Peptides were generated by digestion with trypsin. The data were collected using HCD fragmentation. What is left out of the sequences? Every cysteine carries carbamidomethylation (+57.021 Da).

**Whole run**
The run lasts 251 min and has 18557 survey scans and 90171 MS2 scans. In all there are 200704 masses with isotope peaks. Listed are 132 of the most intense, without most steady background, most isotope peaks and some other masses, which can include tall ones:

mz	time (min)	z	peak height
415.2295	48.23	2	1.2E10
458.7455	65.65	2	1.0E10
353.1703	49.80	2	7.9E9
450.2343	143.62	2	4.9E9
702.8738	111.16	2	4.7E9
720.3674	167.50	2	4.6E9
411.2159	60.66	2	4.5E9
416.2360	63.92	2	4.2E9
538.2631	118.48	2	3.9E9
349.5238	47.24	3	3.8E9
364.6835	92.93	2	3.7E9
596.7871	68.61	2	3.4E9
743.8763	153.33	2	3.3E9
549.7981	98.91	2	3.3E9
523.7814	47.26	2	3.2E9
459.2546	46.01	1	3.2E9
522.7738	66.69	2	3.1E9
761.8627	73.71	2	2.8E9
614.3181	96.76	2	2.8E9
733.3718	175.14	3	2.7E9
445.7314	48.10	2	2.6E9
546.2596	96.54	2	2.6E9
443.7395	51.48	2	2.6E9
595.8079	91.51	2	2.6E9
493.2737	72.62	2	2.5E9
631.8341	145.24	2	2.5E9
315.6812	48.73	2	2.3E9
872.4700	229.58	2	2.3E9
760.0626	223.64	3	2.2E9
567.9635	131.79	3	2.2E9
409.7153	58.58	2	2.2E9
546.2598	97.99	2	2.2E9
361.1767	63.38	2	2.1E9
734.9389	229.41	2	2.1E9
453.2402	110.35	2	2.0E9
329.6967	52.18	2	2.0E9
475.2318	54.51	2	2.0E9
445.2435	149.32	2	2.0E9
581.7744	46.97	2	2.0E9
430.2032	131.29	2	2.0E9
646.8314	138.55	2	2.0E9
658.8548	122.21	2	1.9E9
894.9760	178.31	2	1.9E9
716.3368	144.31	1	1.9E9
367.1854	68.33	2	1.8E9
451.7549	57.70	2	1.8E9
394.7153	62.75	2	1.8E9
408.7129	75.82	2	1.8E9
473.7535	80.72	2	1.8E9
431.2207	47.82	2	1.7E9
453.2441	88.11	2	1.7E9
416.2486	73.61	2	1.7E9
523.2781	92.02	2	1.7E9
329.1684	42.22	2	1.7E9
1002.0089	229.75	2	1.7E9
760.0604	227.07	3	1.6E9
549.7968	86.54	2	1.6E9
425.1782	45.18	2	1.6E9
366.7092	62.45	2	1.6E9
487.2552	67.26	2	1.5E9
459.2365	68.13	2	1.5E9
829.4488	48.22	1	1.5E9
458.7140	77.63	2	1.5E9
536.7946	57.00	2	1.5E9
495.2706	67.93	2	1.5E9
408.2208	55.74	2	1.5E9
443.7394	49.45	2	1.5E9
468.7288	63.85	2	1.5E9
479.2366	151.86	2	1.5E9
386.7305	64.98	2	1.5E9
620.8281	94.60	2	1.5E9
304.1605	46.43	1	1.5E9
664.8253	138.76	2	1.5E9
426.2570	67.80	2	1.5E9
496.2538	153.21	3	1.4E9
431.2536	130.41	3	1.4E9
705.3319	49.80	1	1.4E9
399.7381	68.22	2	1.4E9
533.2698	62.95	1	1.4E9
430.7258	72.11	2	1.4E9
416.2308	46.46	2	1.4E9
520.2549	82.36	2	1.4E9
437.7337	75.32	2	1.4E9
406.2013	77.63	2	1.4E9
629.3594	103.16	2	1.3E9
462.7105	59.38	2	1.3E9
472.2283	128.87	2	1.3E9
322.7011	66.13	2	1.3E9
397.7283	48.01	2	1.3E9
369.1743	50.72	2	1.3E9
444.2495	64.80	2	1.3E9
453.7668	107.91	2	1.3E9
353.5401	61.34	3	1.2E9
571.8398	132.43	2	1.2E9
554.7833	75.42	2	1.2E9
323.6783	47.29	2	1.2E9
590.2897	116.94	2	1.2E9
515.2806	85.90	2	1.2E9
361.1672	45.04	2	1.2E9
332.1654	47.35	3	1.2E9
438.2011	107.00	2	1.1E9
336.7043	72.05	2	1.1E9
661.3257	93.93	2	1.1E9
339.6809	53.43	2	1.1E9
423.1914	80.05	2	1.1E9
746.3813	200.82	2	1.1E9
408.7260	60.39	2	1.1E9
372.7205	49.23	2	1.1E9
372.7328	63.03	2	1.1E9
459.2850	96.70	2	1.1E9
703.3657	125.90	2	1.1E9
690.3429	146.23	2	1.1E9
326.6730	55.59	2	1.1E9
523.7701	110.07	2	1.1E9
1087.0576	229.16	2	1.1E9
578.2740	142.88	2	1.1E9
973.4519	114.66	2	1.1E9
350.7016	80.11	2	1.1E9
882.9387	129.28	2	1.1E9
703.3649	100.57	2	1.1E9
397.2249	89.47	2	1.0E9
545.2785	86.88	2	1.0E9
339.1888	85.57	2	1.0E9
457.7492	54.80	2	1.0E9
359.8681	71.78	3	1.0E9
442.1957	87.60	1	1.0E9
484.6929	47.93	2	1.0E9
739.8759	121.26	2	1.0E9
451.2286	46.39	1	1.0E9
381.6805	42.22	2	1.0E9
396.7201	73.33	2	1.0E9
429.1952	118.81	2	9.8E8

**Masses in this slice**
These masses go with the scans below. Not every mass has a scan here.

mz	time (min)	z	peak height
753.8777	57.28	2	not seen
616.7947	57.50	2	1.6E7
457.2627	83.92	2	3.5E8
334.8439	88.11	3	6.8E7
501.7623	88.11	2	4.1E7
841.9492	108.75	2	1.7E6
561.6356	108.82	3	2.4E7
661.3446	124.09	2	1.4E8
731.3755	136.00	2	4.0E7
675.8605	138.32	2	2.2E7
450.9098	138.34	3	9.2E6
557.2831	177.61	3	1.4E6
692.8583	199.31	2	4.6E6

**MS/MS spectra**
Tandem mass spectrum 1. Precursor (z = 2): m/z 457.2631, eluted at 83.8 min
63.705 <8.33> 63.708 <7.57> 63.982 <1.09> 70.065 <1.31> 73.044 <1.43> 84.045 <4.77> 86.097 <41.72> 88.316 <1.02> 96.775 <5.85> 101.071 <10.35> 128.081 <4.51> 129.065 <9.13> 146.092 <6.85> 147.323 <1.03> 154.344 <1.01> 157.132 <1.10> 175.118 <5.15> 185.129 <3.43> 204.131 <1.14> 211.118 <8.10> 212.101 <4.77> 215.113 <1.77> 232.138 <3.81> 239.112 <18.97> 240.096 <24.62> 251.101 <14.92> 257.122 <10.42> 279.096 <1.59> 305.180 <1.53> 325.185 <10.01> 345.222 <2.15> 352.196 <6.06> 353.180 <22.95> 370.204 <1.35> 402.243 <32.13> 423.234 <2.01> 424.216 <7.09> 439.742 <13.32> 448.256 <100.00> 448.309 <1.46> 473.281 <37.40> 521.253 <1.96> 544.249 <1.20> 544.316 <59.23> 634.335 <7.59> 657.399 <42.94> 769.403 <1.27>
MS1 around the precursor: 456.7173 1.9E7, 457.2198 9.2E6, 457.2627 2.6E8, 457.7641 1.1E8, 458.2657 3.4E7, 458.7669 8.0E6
Sequence: QQLAGLQR, 70%; or another sequence or form, 30%
Fragment assignments:
63.705 <8.33> [?] 63.708 <7.57> [?] 63.982 <1.09> [?] 70.065 <1.31> [?] 73.044 <1.43> [?] 84.045 <4.77> [imm Q-NH3] 86.097 <41.72> [imm L/I] 88.316 <1.02> [?] 96.775 <5.85> [?] 101.071 <10.35> [a1] 128.081 <4.51> [?] 129.065 <9.13> [int. AG] 146.092 <6.85> [?] 147.323 <1.03> [?] 154.344 <1.01> [?] 157.132 <1.10> [int. LA-CO] 175.118 <5.15> [y1] 185.129 <3.43> [int. LA] 204.131 <1.14> [?] 211.118 <8.10> [?] 212.101 <4.77> [?] 215.113 <1.77> [?] 232.138 <3.81> [?] 239.112 <18.97> [b2-H2O] 240.096 <24.62> [b2-NH3] 251.101 <14.92> [?] 257.122 <10.42> [b2] 279.096 <1.59> [?] 305.180 <1.53> [?] 325.185 <10.01> [?] 345.222 <2.15> [?] 352.196 <6.06> [b3-H2O] 353.180 <22.95> [b3-NH3] 370.204 <1.35> [b3] 402.243 <32.13> [?] 423.234 <2.01> [b4-H2O] 424.216 <7.09> [b4-NH3] 439.742 <13.32> [?] 448.256 <100.00> [prec-H2O^2+] 448.309 <1.46> [?] 473.281 <37.40> [y4] 521.253 <1.96> [?] 544.249 <1.20> [?] 544.316 <59.23> [y5] 634.335 <7.59> [?] 657.399 <42.94> [y6] 769.403 <1.27> [?]

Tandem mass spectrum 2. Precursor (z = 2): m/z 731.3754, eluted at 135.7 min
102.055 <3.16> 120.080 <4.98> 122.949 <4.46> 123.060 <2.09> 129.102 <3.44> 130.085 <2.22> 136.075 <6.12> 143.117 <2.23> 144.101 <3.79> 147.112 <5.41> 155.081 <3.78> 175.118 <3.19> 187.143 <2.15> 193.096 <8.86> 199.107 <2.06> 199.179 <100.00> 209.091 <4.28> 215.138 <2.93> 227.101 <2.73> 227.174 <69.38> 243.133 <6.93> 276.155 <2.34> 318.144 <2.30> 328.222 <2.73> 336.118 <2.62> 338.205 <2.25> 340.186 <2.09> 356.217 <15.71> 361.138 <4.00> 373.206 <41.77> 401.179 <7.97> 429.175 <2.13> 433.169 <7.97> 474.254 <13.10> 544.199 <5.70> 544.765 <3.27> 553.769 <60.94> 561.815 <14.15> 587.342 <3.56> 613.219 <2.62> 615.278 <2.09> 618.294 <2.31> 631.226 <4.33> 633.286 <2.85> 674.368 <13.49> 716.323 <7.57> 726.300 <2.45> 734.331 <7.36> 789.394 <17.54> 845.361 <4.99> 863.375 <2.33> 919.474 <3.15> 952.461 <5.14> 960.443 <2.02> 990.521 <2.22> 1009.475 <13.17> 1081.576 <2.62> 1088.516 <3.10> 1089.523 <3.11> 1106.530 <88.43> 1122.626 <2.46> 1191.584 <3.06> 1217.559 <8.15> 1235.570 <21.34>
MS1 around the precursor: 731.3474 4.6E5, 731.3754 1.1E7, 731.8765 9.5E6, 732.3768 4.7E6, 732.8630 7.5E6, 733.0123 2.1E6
Sequence: LIEPGYDSLTPEK, 99%
Fragment assignments:
102.055 <3.16> [imm E] 120.080 <4.98> [?] 122.949 <4.46> [?] 123.060 <2.09> [?] 129.102 <3.44> [y1-H2O] 130.085 <2.22> [y1-NH3] 136.075 <6.12> [imm Y] 143.117 <2.23> [?] 144.101 <3.79> [?] 147.112 <5.41> [y1] 155.081 <3.78> [int. PG] 175.118 <3.19> [?] 187.143 <2.15> [int. LT-CO] 193.096 <8.86> [?] 199.107 <2.06> [int. TP] 199.179 <100.00> [a2] 209.091 <4.28> [int. EP-H2O] 215.138 <2.93> [int. LT] 227.101 <2.73> [int. EP] 227.174 <69.38> [b2] 243.133 <6.93> [int. IE] 276.155 <2.34> [y2] 318.144 <2.30> [int. PGY] 328.222 <2.73> [a3] 336.118 <2.62> [int. GYD] 338.205 <2.25> [b3-H2O] 340.186 <2.09> [int. IEP] 356.217 <15.71> [b3] 361.138 <4.00> [?] 373.206 <41.77> [y3] 401.179 <7.97> [?] 429.175 <2.13> [?] 433.169 <7.97> [int. PGYD] 474.254 <13.10> [y4] 544.199 <5.70> [?] 544.765 <3.27> [y10-H2O^2+] 553.769 <60.94> [y10^2+] 561.815 <14.15> [?] 587.342 <3.56> [y5] 613.219 <2.62> [?] 615.278 <2.09> [?] 618.294 <2.31> [y11^2+] 631.226 <4.33> [?] 633.286 <2.85> [int. PGYDSL] 674.368 <13.49> [y6] 716.323 <7.57> [?] 726.300 <2.45> [?] 734.331 <7.36> [?] 789.394 <17.54> [y7] 845.361 <4.99> [?] 863.375 <2.33> [?] 919.474 <3.15> [?] 952.461 <5.14> [y8] 960.443 <2.02> [?] 990.521 <2.22> [?] 1009.475 <13.17> [y9] 1081.576 <2.62> [?] 1088.516 <3.10> [y10-H2O] 1089.523 <3.11> [y10-H2O iso1] 1106.530 <88.43> [y10] 1122.626 <2.46> [?] 1191.584 <3.06> [?] 1217.559 <8.15> [y11-H2O] 1235.570 <21.34> [y11]

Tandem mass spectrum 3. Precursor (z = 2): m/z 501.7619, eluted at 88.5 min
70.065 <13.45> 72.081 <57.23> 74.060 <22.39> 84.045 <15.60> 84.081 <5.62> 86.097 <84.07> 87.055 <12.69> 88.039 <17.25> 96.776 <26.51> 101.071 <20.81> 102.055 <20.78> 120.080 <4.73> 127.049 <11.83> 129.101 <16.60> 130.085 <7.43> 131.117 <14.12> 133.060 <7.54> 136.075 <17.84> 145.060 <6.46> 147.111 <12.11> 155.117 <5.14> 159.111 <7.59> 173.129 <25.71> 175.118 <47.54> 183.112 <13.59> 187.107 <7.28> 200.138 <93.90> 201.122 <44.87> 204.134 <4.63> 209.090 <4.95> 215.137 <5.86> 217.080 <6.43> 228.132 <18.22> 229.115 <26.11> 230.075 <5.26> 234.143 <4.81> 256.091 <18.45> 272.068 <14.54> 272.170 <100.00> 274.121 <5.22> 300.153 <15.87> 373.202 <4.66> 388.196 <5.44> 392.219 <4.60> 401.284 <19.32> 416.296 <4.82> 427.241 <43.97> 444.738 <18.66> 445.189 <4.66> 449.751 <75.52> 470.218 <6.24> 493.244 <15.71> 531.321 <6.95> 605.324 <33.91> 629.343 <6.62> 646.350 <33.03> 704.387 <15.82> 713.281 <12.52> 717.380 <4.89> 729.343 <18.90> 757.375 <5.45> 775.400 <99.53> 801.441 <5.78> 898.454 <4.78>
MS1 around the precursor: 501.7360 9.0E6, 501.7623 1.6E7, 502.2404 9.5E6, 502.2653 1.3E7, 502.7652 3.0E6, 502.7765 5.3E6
Sequence: NLEDDLKR, 99%
Fragment assignments:
70.065 <13.45> [?] 72.081 <57.23> [?] 74.060 <22.39> [?] 84.045 <15.60> [imm E-H2O] 84.081 <5.62> [imm K-NH3] 86.097 <84.07> [imm L/I] 87.055 <12.69> [a1] 88.039 <17.25> [imm D] 96.776 <26.51> [?] 101.071 <20.81> [?] 102.055 <20.78> [imm E] 120.080 <4.73> [?] 127.049 <11.83> [?] 129.101 <16.60> [?] 130.085 <7.43> [?] 131.117 <14.12> [?] 133.060 <7.54> [?] 136.075 <17.84> [?] 145.060 <6.46> [?] 147.111 <12.11> [?] 155.117 <5.14> [?] 159.111 <7.59> [?] 173.129 <25.71> [?] 175.118 <47.54> [y1] 183.112 <13.59> [?] 187.107 <7.28> [?] 200.138 <93.90> [a2] 201.122 <44.87> [?] 204.134 <4.63> [?] 209.090 <4.95> [?] 215.137 <5.86> [?] 217.080 <6.43> [?] 228.132 <18.22> [b2] 229.115 <26.11> [?] 230.075 <5.26> [?] 234.143 <4.81> [?] 256.091 <18.45> [?] 272.068 <14.54> [?] 272.170 <100.00> [?] 274.121 <5.22> [?] 300.153 <15.87> [?] 373.202 <4.66> [?] 388.196 <5.44> [y6^2+] 392.219 <4.60> [?] 401.284 <19.32> [?] 416.296 <4.82> [y3] 427.241 <43.97> [?] 444.738 <18.66> [y7^2+] 445.189 <4.66> [?] 449.751 <75.52> [?] 470.218 <6.24> [?] 493.244 <15.71> [prec-NH3^2+] 531.321 <6.95> [y4] 605.324 <33.91> [?] 629.343 <6.62> [?] 646.350 <33.03> [y5] 704.387 <15.82> [?] 713.281 <12.52> [?] 717.380 <4.89> [?] 729.343 <18.90> [?] 757.375 <5.45> [y6-H2O] 775.400 <99.53> [y6] 801.441 <5.78> [?] 898.454 <4.78> [?]

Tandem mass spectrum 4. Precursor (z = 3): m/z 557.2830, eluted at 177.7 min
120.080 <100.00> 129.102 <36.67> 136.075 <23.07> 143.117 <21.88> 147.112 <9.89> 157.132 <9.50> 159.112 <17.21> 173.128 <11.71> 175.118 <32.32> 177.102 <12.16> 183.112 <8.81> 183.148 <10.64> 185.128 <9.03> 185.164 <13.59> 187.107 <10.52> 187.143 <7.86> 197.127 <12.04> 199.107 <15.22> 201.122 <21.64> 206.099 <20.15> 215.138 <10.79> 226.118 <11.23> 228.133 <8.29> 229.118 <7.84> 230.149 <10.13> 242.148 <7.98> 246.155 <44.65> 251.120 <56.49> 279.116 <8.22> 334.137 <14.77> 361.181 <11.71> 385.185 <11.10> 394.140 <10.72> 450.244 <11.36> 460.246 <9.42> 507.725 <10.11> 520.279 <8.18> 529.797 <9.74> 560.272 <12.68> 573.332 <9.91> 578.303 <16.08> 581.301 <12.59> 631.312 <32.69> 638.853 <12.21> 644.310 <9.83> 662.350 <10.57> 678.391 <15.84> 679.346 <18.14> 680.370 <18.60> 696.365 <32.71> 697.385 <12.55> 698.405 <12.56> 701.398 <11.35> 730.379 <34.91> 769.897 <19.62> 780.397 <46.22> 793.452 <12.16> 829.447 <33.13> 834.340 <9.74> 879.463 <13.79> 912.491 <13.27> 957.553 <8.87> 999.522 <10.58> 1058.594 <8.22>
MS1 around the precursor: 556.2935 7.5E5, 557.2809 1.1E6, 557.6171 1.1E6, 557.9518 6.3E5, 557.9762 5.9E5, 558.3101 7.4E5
Sequence: MFDAFTKVVAQADAR, 99%
Fragment assignments:
120.080 <100.00> [imm F] 129.102 <36.67> [?] 136.075 <23.07> [?] 143.117 <21.88> [?] 147.112 <9.89> [?] 157.132 <9.50> [?] 159.112 <17.21> [?] 173.128 <11.71> [?] 175.118 <32.32> [y1] 177.102 <12.16> [?] 183.112 <8.81> [?] 183.148 <10.64> [?] 185.128 <9.03> [?] 185.164 <13.59> [?] 187.107 <10.52> [?] 187.143 <7.86> [?] 197.127 <12.04> [?] 199.107 <15.22> [?] 201.122 <21.64> [?] 206.099 <20.15> [?] 215.138 <10.79> [?] 226.118 <11.23> [?] 228.133 <8.29> [?] 229.118 <7.84> [?] 230.149 <10.13> [int. TK] 242.148 <7.98> [?] 246.155 <44.65> [y2] 251.120 <56.49> [a2] 279.116 <8.22> [b2] 334.137 <14.77> [int. FDA] 361.181 <11.71> [y3] 385.185 <11.10> [?] 394.140 <10.72> [b3] 450.244 <11.36> [?] 460.246 <9.42> [?] 507.725 <10.11> [?] 520.279 <8.18> [?] 529.797 <9.74> [y10^2+] 560.272 <12.68> [y5] 573.332 <9.91> [?] 578.303 <16.08> [?] 581.301 <12.59> [?] 631.312 <32.69> [y6] 638.853 <12.21> [y12^2+] 644.310 <9.83> [?] 662.350 <10.57> [?] 678.391 <15.84> [?] 679.346 <18.14> [?] 680.370 <18.60> [?] 696.365 <32.71> [y13^2+] 697.385 <12.55> [?] 698.405 <12.56> [?] 701.398 <11.35> [?] 730.379 <34.91> [y7] 769.897 <19.62> [y14^2+] 780.397 <46.22> [?] 793.452 <12.16> [?] 829.447 <33.13> [y8] 834.340 <9.74> [?] 879.463 <13.79> [?] 912.491 <13.27> [?] 957.553 <8.87> [y9] 999.522 <10.58> [?] 1058.594 <8.22> [y10]

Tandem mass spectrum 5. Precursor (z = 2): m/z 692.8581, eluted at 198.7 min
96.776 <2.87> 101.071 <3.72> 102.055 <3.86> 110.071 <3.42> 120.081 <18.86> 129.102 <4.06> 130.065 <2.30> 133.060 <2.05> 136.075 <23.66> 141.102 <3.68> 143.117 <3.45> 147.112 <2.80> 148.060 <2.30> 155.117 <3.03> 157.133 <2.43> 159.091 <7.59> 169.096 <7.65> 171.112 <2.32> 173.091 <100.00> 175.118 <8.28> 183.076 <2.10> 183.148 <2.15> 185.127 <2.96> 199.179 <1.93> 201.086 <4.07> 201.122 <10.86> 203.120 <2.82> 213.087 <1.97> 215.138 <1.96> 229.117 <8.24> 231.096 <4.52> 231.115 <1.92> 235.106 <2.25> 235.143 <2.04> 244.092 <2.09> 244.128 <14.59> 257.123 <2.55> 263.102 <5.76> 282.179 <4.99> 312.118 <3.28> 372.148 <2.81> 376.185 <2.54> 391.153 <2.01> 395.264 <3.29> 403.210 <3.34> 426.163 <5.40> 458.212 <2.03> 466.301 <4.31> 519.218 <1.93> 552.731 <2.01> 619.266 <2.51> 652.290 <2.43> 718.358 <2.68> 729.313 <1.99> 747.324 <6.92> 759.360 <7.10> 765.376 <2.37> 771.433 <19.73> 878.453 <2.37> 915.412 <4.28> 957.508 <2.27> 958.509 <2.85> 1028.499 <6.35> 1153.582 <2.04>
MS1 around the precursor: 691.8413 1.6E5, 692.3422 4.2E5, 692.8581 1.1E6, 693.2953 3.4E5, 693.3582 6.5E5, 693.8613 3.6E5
Sequence: DLFDQQPALIAPG, 99%
Fragment assignments:
96.776 <2.87> [?] 101.071 <3.72> [imm Q] 102.055 <3.86> [?] 110.071 <3.42> [?] 120.081 <18.86> [imm F] 129.102 <4.06> [?] 130.065 <2.30> [?] 133.060 <2.05> [?] 136.075 <23.66> [?] 141.102 <3.68> [int. PA-CO] 143.117 <3.45> [?] 147.112 <2.80> [?] 148.060 <2.30> [?] 155.117 <3.03> [?] 157.133 <2.43> [int. AL-CO] 159.091 <7.59> [?] 169.096 <7.65> [int. PA] 171.112 <2.32> [?] 173.091 <100.00> [y2] 175.118 <8.28> [?] 183.076 <2.10> [?] 183.148 <2.15> [?] 185.127 <2.96> [int. AL] 199.179 <1.93> [?] 201.086 <4.07> [?] 201.122 <10.86> [a2] 203.120 <2.82> [?] 213.087 <1.97> [?] 215.138 <1.96> [?] 229.117 <8.24> [b2] 231.096 <4.52> [?] 231.115 <1.92> [?] 235.106 <2.25> [int. FD-CO] 235.143 <2.04> [?] 244.092 <2.09> [int. DQ] 244.128 <14.59> [y3] 257.123 <2.55> [int. QQ] 263.102 <5.76> [int. FD] 282.179 <4.99> [int. PAL] 312.118 <3.28> [?] 372.148 <2.81> [int. DQQ] 376.185 <2.54> [b3] 391.153 <2.01> [?] 395.264 <3.29> [int. PALI] 403.210 <3.34> [?] 426.163 <5.40> [?] 458.212 <2.03> [?] 466.301 <4.31> [int. PALIA] 519.218 <1.93> [int. FDQQ] 552.731 <2.01> [?] 619.266 <2.51> [b5] 652.290 <2.43> [?] 718.358 <2.68> [?] 729.313 <1.99> [b6-H2O] 747.324 <6.92> [b6] 759.360 <7.10> [?] 765.376 <2.37> [?] 771.433 <19.73> [?] 878.453 <2.37> [?] 915.412 <4.28> [b8] 957.508 <2.27> [?] 958.509 <2.85> [?] 1028.499 <6.35> [b9] 1153.582 <2.04> [?]

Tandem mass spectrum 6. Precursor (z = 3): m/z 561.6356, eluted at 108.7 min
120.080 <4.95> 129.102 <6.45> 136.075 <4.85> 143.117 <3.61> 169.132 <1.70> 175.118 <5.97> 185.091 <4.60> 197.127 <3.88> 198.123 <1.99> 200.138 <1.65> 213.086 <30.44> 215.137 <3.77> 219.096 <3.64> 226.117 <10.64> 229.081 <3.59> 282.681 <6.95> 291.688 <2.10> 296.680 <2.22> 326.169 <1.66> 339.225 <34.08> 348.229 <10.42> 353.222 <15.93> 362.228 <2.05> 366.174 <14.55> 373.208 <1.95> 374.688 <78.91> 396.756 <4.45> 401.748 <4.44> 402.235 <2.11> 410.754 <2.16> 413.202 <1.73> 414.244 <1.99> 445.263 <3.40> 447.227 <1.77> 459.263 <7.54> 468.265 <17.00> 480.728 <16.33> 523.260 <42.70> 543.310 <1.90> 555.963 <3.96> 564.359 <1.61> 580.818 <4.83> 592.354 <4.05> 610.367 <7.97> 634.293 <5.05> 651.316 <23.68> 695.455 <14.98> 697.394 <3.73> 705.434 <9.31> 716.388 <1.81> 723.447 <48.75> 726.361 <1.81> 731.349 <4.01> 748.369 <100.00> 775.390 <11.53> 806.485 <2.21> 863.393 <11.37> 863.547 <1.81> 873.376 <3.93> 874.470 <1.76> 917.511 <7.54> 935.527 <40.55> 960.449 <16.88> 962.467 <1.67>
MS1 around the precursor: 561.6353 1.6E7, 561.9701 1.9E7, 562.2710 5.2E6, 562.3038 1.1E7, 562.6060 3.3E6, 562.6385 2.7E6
Sequence: EKRPVLPDPQFNSR, 99%
Fragment assignments:
120.080 <4.95> [imm F] 129.102 <6.45> [?] 136.075 <4.85> [?] 143.117 <3.61> [?] 169.132 <1.70> [int. PV-CO] 175.118 <5.97> [y1] 185.091 <4.60> [int. PD-CO] 197.127 <3.88> [int. PV] 198.123 <1.99> [int. PQ-CO] 200.138 <1.65> [?] 213.086 <30.44> [int. PD] 215.137 <3.77> [?] 219.096 <3.64> [?] 226.117 <10.64> [int. PQ] 229.081 <3.59> [?] 282.681 <6.95> [?] 291.688 <2.10> [?] 296.680 <2.22> [b5-H2O^2+] 326.169 <1.66> [int. LPD] 339.225 <34.08> [?] 348.229 <10.42> [?] 353.222 <15.93> [b6-H2O^2+] 362.228 <2.05> [b6^2+] 366.174 <14.55> [y6-NH3^2+] 373.208 <1.95> [?] 374.688 <78.91> [y6^2+] 396.756 <4.45> [?] 401.748 <4.44> [b7-H2O^2+] 402.235 <2.11> [?] 410.754 <2.16> [b7^2+] 413.202 <1.73> [?] 414.244 <1.99> [b3] 445.263 <3.40> [?] 447.227 <1.77> [?] 459.263 <7.54> [b8-H2O^2+] 468.265 <17.00> [b8^2+] 480.728 <16.33> [y8^2+] 523.260 <42.70> [y4] 543.310 <1.90> [?] 555.963 <3.96> [prec-NH3^3+] 564.359 <1.61> [?] 580.818 <4.83> [b10^2+] 592.354 <4.05> [b5-H2O] 610.367 <7.97> [b5] 634.293 <5.05> [y5-NH3] 651.316 <23.68> [y5] 695.455 <14.98> [a6] 697.394 <3.73> [?] 705.434 <9.31> [b6-H2O] 716.388 <1.81> [?] 723.447 <48.75> [b6] 726.361 <1.81> [?] 731.349 <4.01> [y6-NH3] 748.369 <100.00> [y6] 775.390 <11.53> [?] 806.485 <2.21> [?] 863.393 <11.37> [y7] 863.547 <1.81> [?] 873.376 <3.93> [?] 874.470 <1.76> [?] 917.511 <7.54> [b8-H2O] 935.527 <40.55> [b8] 960.449 <16.88> [y8] 962.467 <1.67> [?]

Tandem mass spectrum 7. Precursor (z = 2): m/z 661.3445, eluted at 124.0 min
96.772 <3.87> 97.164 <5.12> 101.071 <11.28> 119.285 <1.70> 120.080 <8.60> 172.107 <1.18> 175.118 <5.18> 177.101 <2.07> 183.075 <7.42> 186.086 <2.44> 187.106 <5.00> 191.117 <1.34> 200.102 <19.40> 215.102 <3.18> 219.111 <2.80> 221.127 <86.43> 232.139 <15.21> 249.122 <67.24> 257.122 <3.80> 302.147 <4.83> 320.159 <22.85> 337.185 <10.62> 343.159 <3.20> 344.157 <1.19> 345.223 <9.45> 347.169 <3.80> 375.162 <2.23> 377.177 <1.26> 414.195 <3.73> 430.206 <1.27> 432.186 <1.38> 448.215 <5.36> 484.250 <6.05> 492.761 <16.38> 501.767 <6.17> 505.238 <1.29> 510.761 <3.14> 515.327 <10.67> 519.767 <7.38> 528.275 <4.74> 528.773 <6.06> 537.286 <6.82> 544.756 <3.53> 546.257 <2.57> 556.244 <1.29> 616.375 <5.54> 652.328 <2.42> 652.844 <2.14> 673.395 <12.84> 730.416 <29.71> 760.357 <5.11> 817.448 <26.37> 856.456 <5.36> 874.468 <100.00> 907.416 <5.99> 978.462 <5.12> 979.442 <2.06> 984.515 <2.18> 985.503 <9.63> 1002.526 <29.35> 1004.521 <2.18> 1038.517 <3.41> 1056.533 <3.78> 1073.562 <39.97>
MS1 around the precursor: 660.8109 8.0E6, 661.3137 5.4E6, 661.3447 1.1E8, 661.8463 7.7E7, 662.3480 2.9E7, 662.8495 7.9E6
Sequence: unassigned

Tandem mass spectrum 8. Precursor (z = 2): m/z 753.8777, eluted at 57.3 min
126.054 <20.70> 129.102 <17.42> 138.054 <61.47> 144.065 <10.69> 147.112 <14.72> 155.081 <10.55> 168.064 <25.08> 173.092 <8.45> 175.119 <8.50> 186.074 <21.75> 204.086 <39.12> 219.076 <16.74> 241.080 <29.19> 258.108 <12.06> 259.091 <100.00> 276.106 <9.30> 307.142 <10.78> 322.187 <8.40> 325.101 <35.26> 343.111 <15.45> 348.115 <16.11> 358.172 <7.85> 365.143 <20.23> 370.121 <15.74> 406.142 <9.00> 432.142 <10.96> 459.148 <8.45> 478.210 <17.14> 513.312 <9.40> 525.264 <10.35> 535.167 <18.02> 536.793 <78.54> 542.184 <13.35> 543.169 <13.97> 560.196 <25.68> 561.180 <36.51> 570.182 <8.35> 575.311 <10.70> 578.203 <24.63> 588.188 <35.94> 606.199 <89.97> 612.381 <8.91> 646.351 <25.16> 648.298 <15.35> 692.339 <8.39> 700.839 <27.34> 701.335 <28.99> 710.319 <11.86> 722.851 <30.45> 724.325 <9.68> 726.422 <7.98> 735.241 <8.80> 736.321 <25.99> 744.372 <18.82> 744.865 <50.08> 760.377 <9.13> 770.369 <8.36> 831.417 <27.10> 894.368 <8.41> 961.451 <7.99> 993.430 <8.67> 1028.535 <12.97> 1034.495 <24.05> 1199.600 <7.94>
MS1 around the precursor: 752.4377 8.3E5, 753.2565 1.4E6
Sequence: RGSLVVNSSQGGGCK via the M+1 peak, 85%; or another sequence or form, 15%
Fragment assignments:
126.054 <20.70> [?] 129.102 <17.42> [y1-H2O] 138.054 <61.47> [?] 144.065 <10.69> [?] 147.112 <14.72> [y1] 155.081 <10.55> [?] 168.064 <25.08> [?] 173.092 <8.45> [?] 175.119 <8.50> [?] 186.074 <21.75> [?] 204.086 <39.12> [?] 219.076 <16.74> [?] 241.080 <29.19> [?] 258.108 <12.06> [?] 259.091 <100.00> [?] 276.106 <9.30> [?] 307.142 <10.78> [y2] 322.187 <8.40> [?] 325.101 <35.26> [?] 343.111 <15.45> [?] 348.115 <16.11> [?] 358.172 <7.85> [?] 365.143 <20.23> [?] 370.121 <15.74> [?] 406.142 <9.00> [?] 432.142 <10.96> [?] 459.148 <8.45> [?] 478.210 <17.14> [y5] 513.312 <9.40> [b5] 525.264 <10.35> [?] 535.167 <18.02> [?] 536.793 <78.54> [?] 542.184 <13.35> [?] 543.169 <13.97> [?] 560.196 <25.68> [?] 561.180 <36.51> [?] 570.182 <8.35> [?] 575.311 <10.70> [?] 578.203 <24.63> [?] 588.188 <35.94> [?] 606.199 <89.97> [?] 612.381 <8.91> [b6] 646.351 <25.16> [?] 648.298 <15.35> [?] 692.339 <8.39> [?] 700.839 <27.34> [?] 701.335 <28.99> [?] 710.319 <11.86> [?] 722.851 <30.45> [?] 724.325 <9.68> [?] 726.422 <7.98> [b7] 735.241 <8.80> [?] 736.321 <25.99> [?] 744.372 <18.82> [prec-H2O^2+] 744.865 <50.08> [prec-NH3^2+] 760.377 <9.13> [?] 770.369 <8.36> [?] 831.417 <27.10> [?] 894.368 <8.41> [y9] 961.451 <7.99> [?] 993.430 <8.67> [y10] 1028.535 <12.97> [b10] 1034.495 <24.05> [?] 1199.600 <7.94> [b13]

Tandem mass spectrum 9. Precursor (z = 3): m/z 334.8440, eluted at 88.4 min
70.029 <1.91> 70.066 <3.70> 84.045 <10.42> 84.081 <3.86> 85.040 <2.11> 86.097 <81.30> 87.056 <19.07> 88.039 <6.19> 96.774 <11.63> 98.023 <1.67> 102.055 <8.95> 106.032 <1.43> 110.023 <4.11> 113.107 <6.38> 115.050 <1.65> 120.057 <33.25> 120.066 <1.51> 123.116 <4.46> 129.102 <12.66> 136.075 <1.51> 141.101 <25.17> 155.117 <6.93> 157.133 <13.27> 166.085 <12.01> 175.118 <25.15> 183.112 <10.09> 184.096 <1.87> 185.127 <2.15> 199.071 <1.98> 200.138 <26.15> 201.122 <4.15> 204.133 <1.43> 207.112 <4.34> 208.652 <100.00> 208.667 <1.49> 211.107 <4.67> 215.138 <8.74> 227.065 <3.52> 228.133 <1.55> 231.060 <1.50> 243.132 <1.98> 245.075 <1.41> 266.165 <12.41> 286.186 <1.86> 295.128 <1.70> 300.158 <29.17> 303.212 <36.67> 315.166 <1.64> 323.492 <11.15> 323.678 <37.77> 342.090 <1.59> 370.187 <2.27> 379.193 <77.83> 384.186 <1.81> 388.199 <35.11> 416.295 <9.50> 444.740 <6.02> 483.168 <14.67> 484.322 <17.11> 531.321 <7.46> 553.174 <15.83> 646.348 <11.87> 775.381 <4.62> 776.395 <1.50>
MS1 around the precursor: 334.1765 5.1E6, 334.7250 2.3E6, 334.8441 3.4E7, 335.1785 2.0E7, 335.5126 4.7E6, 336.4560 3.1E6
Same neutral mass as scan 3, at another charge and at about the same time. Recurring here: scan 3's b2, y1, y3, y4, y5, y6^2+ and y7^2+.
Sequence: NLEDDLKR, 99%
Fragment assignments:
70.029 <1.91> [?] 70.066 <3.70> [?] 84.045 <10.42> [imm E-H2O] 84.081 <3.86> [imm K-NH3] 85.040 <2.11> [?] 86.097 <81.30> [imm L/I] 87.056 <19.07> [a1] 88.039 <6.19> [imm D] 96.774 <11.63> [?] 98.023 <1.67> [?] 102.055 <8.95> [imm E] 106.032 <1.43> [?] 110.023 <4.11> [?] 113.107 <6.38> [?] 115.050 <1.65> [?] 120.057 <33.25> [?] 120.066 <1.51> [?] 123.116 <4.46> [?] 129.102 <12.66> [?] 136.075 <1.51> [?] 141.101 <25.17> [?] 155.117 <6.93> [?] 157.133 <13.27> [?] 166.085 <12.01> [?] 175.118 <25.15> [y1] 183.112 <10.09> [?] 184.096 <1.87> [?] 185.127 <2.15> [?] 199.071 <1.98> [?] 200.138 <26.15> [a2] 201.122 <4.15> [?] 204.133 <1.43> [?] 207.112 <4.34> [?] 208.652 <100.00> [y3^2+] 208.667 <1.49> [?] 211.107 <4.67> [b2-NH3] 215.138 <8.74> [int. LE-CO] 227.065 <3.52> [int. ED-H2O] 228.133 <1.55> [b2] 231.060 <1.50> [int. DD] 243.132 <1.98> [int. LE] 245.075 <1.41> [int. ED] 266.165 <12.41> [y4^2+] 286.186 <1.86> [y2-NH3] 295.128 <1.70> [?] 300.158 <29.17> [?] 303.212 <36.67> [y2] 315.166 <1.64> [y5-NH3^2+] 323.492 <11.15> [?] 323.678 <37.77> [y5^2+] 342.090 <1.59> [?] 370.187 <2.27> [?] 379.193 <77.83> [y6-H2O^2+] 384.186 <1.81> [?] 388.199 <35.11> [y6^2+] 416.295 <9.50> [y3] 444.740 <6.02> [y7^2+] 483.168 <14.67> [?] 484.322 <17.11> [?] 531.321 <7.46> [y4] 553.174 <15.83> [?] 646.348 <11.87> [y5] 775.381 <4.62> [?] 776.395 <1.50> [?]

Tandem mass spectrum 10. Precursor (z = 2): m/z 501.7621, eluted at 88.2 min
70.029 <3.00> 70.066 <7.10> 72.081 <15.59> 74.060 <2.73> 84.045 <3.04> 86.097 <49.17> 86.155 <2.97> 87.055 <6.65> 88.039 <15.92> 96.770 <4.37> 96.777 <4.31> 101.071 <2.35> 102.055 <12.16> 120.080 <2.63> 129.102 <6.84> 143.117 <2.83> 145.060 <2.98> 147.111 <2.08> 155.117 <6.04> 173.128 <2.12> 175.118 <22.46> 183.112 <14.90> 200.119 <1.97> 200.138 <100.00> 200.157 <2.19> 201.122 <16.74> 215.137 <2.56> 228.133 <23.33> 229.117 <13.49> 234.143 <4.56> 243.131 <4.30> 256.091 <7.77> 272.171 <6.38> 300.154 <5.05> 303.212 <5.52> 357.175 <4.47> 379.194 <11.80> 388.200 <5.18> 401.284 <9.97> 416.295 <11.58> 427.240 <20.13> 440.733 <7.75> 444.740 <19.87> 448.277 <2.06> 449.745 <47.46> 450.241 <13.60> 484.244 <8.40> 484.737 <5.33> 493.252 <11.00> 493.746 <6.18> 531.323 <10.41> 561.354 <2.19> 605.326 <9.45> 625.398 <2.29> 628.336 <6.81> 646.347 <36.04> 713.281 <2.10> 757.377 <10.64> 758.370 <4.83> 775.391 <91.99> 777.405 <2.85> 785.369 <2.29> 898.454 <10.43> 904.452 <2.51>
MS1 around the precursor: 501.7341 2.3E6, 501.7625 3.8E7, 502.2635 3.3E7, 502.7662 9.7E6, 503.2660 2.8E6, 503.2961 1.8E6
Same precursor as scan 3 and at about the same time. Shared peaks include scan 3's b2, y1, y3, y4, y5, y6, y6^2+ and y7^2+.
Sequence: NLEDDLKR, 99%
Fragment assignments:
70.029 <3.00> [?] 70.066 <7.10> [?] 72.081 <15.59> [?] 74.060 <2.73> [?] 84.045 <3.04> [imm E-H2O] 86.097 <49.17> [imm L/I] 86.155 <2.97> [?] 87.055 <6.65> [a1] 88.039 <15.92> [imm D] 96.770 <4.37> [?] 96.777 <4.31> [?] 101.071 <2.35> [?] 102.055 <12.16> [imm E] 120.080 <2.63> [?] 129.102 <6.84> [?] 143.117 <2.83> [?] 145.060 <2.98> [?] 147.111 <2.08> [?] 155.117 <6.04> [?] 173.128 <2.12> [?] 175.118 <22.46> [y1] 183.112 <14.90> [?] 200.119 <1.97> [?] 200.138 <100.00> [a2] 200.157 <2.19> [?] 201.122 <16.74> [int. DL-CO] 215.137 <2.56> [int. LE-CO] 228.133 <23.33> [b2] 229.117 <13.49> [int. DL] 234.143 <4.56> [?] 243.131 <4.30> [int. LE] 256.091 <7.77> [?] 272.171 <6.38> [?] 300.154 <5.05> [?] 303.212 <5.52> [y2] 357.175 <4.47> [b3] 379.194 <11.80> [y6-H2O^2+] 388.200 <5.18> [y6^2+] 401.284 <9.97> [?] 416.295 <11.58> [y3] 427.240 <20.13> [?] 440.733 <7.75> [?] 444.740 <19.87> [y7^2+] 448.277 <2.06> [?] 449.745 <47.46> [?] 450.241 <13.60> [?] 484.244 <8.40> [?] 484.737 <5.33> [?] 493.252 <11.00> [prec-NH3^2+] 493.746 <6.18> [?] 531.323 <10.41> [y4] 561.354 <2.19> [?] 605.326 <9.45> [?] 625.398 <2.29> [?] 628.336 <6.81> [y5-H2O] 646.347 <36.04> [y5] 713.281 <2.10> [?] 757.377 <10.64> [y6-H2O] 758.370 <4.83> [y6-NH3] 775.391 <91.99> [y6] 777.405 <2.85> [?] 785.369 <2.29> [?] 898.454 <10.43> [?] 904.452 <2.51> [?]

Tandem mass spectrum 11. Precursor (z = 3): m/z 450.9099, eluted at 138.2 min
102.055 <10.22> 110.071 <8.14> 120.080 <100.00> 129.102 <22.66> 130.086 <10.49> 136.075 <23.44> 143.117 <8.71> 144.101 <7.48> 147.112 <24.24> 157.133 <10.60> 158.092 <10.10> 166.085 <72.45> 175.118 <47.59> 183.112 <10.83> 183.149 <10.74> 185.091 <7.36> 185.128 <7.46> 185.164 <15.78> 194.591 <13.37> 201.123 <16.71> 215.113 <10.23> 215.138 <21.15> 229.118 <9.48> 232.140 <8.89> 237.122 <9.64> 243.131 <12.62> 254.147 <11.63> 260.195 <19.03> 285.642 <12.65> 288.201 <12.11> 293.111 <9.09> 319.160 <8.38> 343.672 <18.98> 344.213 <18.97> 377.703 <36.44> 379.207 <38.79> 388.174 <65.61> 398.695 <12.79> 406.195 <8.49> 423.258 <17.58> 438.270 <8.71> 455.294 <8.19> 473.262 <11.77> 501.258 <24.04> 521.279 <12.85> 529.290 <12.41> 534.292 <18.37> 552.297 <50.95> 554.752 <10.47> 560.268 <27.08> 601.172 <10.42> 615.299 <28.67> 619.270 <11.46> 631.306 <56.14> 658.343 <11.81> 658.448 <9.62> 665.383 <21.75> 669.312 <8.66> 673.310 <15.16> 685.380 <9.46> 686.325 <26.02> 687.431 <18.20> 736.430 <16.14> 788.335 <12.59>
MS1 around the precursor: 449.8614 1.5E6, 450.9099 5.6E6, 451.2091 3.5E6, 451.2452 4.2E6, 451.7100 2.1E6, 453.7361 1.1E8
Sequence: RACLNAIEYLK, 99%
Fragment assignments:
102.055 <10.22> [imm E] 110.071 <8.14> [?] 120.080 <100.00> [?] 129.102 <22.66> [y1-H2O] 130.086 <10.49> [y1-NH3] 136.075 <23.44> [imm Y] 143.117 <8.71> [?] 144.101 <7.48> [?] 147.112 <24.24> [y1] 157.133 <10.60> [?] 158.092 <10.10> [?] 166.085 <72.45> [?] 175.118 <47.59> [?] 183.112 <10.83> [?] 183.149 <10.74> [?] 185.091 <7.36> [?] 185.128 <7.46> [?] 185.164 <15.78> [?] 194.591 <13.37> [b3^2+] 201.123 <16.71> [?] 215.113 <10.23> [?] 215.138 <21.15> [?] 229.118 <9.48> [?] 232.140 <8.89> [?] 237.122 <9.64> [?] 243.131 <12.62> [?] 254.147 <11.63> [?] 260.195 <19.03> [y2] 285.642 <12.65> [?] 288.201 <12.11> [?] 293.111 <9.09> [?] 319.160 <8.38> [?] 343.672 <18.98> [b6^2+] 344.213 <18.97> [?] 377.703 <36.44> [?] 379.207 <38.79> [?] 388.174 <65.61> [b3] 398.695 <12.79> [?] 406.195 <8.49> [int. IEY] 423.258 <17.58> [y3] 438.270 <8.71> [?] 455.294 <8.19> [?] 473.262 <11.77> [a4] 501.258 <24.04> [b4] 521.279 <12.85> [?] 529.290 <12.41> [?] 534.292 <18.37> [y4-H2O] 552.297 <50.95> [y4] 554.752 <10.47> [?] 560.268 <27.08> [?] 601.172 <10.42> [?] 615.299 <28.67> [b5] 619.270 <11.46> [?] 631.306 <56.14> [?] 658.343 <11.81> [?] 658.448 <9.62> [?] 665.383 <21.75> [y5] 669.312 <8.66> [b6-NH3] 673.310 <15.16> [?] 685.380 <9.46> [?] 686.325 <26.02> [?] 687.431 <18.20> [?] 736.430 <16.14> [?] 788.335 <12.59> [?]

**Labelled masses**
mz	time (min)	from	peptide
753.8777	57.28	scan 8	RGSLVVNSSQGGGCK via the M+1 peak
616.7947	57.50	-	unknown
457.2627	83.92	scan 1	QQLAGLQR (uncertain)
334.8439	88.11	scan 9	NLEDDLKR
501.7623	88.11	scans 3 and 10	NLEDDLKR
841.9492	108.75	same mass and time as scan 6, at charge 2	EKRPVLPDPQFNSR
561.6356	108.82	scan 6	EKRPVLPDPQFNSR
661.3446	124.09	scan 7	unknown
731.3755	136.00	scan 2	LIEPGYDSLTPEK
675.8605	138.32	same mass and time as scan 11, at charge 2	RACLNAIEYLK
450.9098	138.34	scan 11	RACLNAIEYLK
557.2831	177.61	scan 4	MFDAFTKVVAQADAR
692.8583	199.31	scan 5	DLFDQQPALIAPG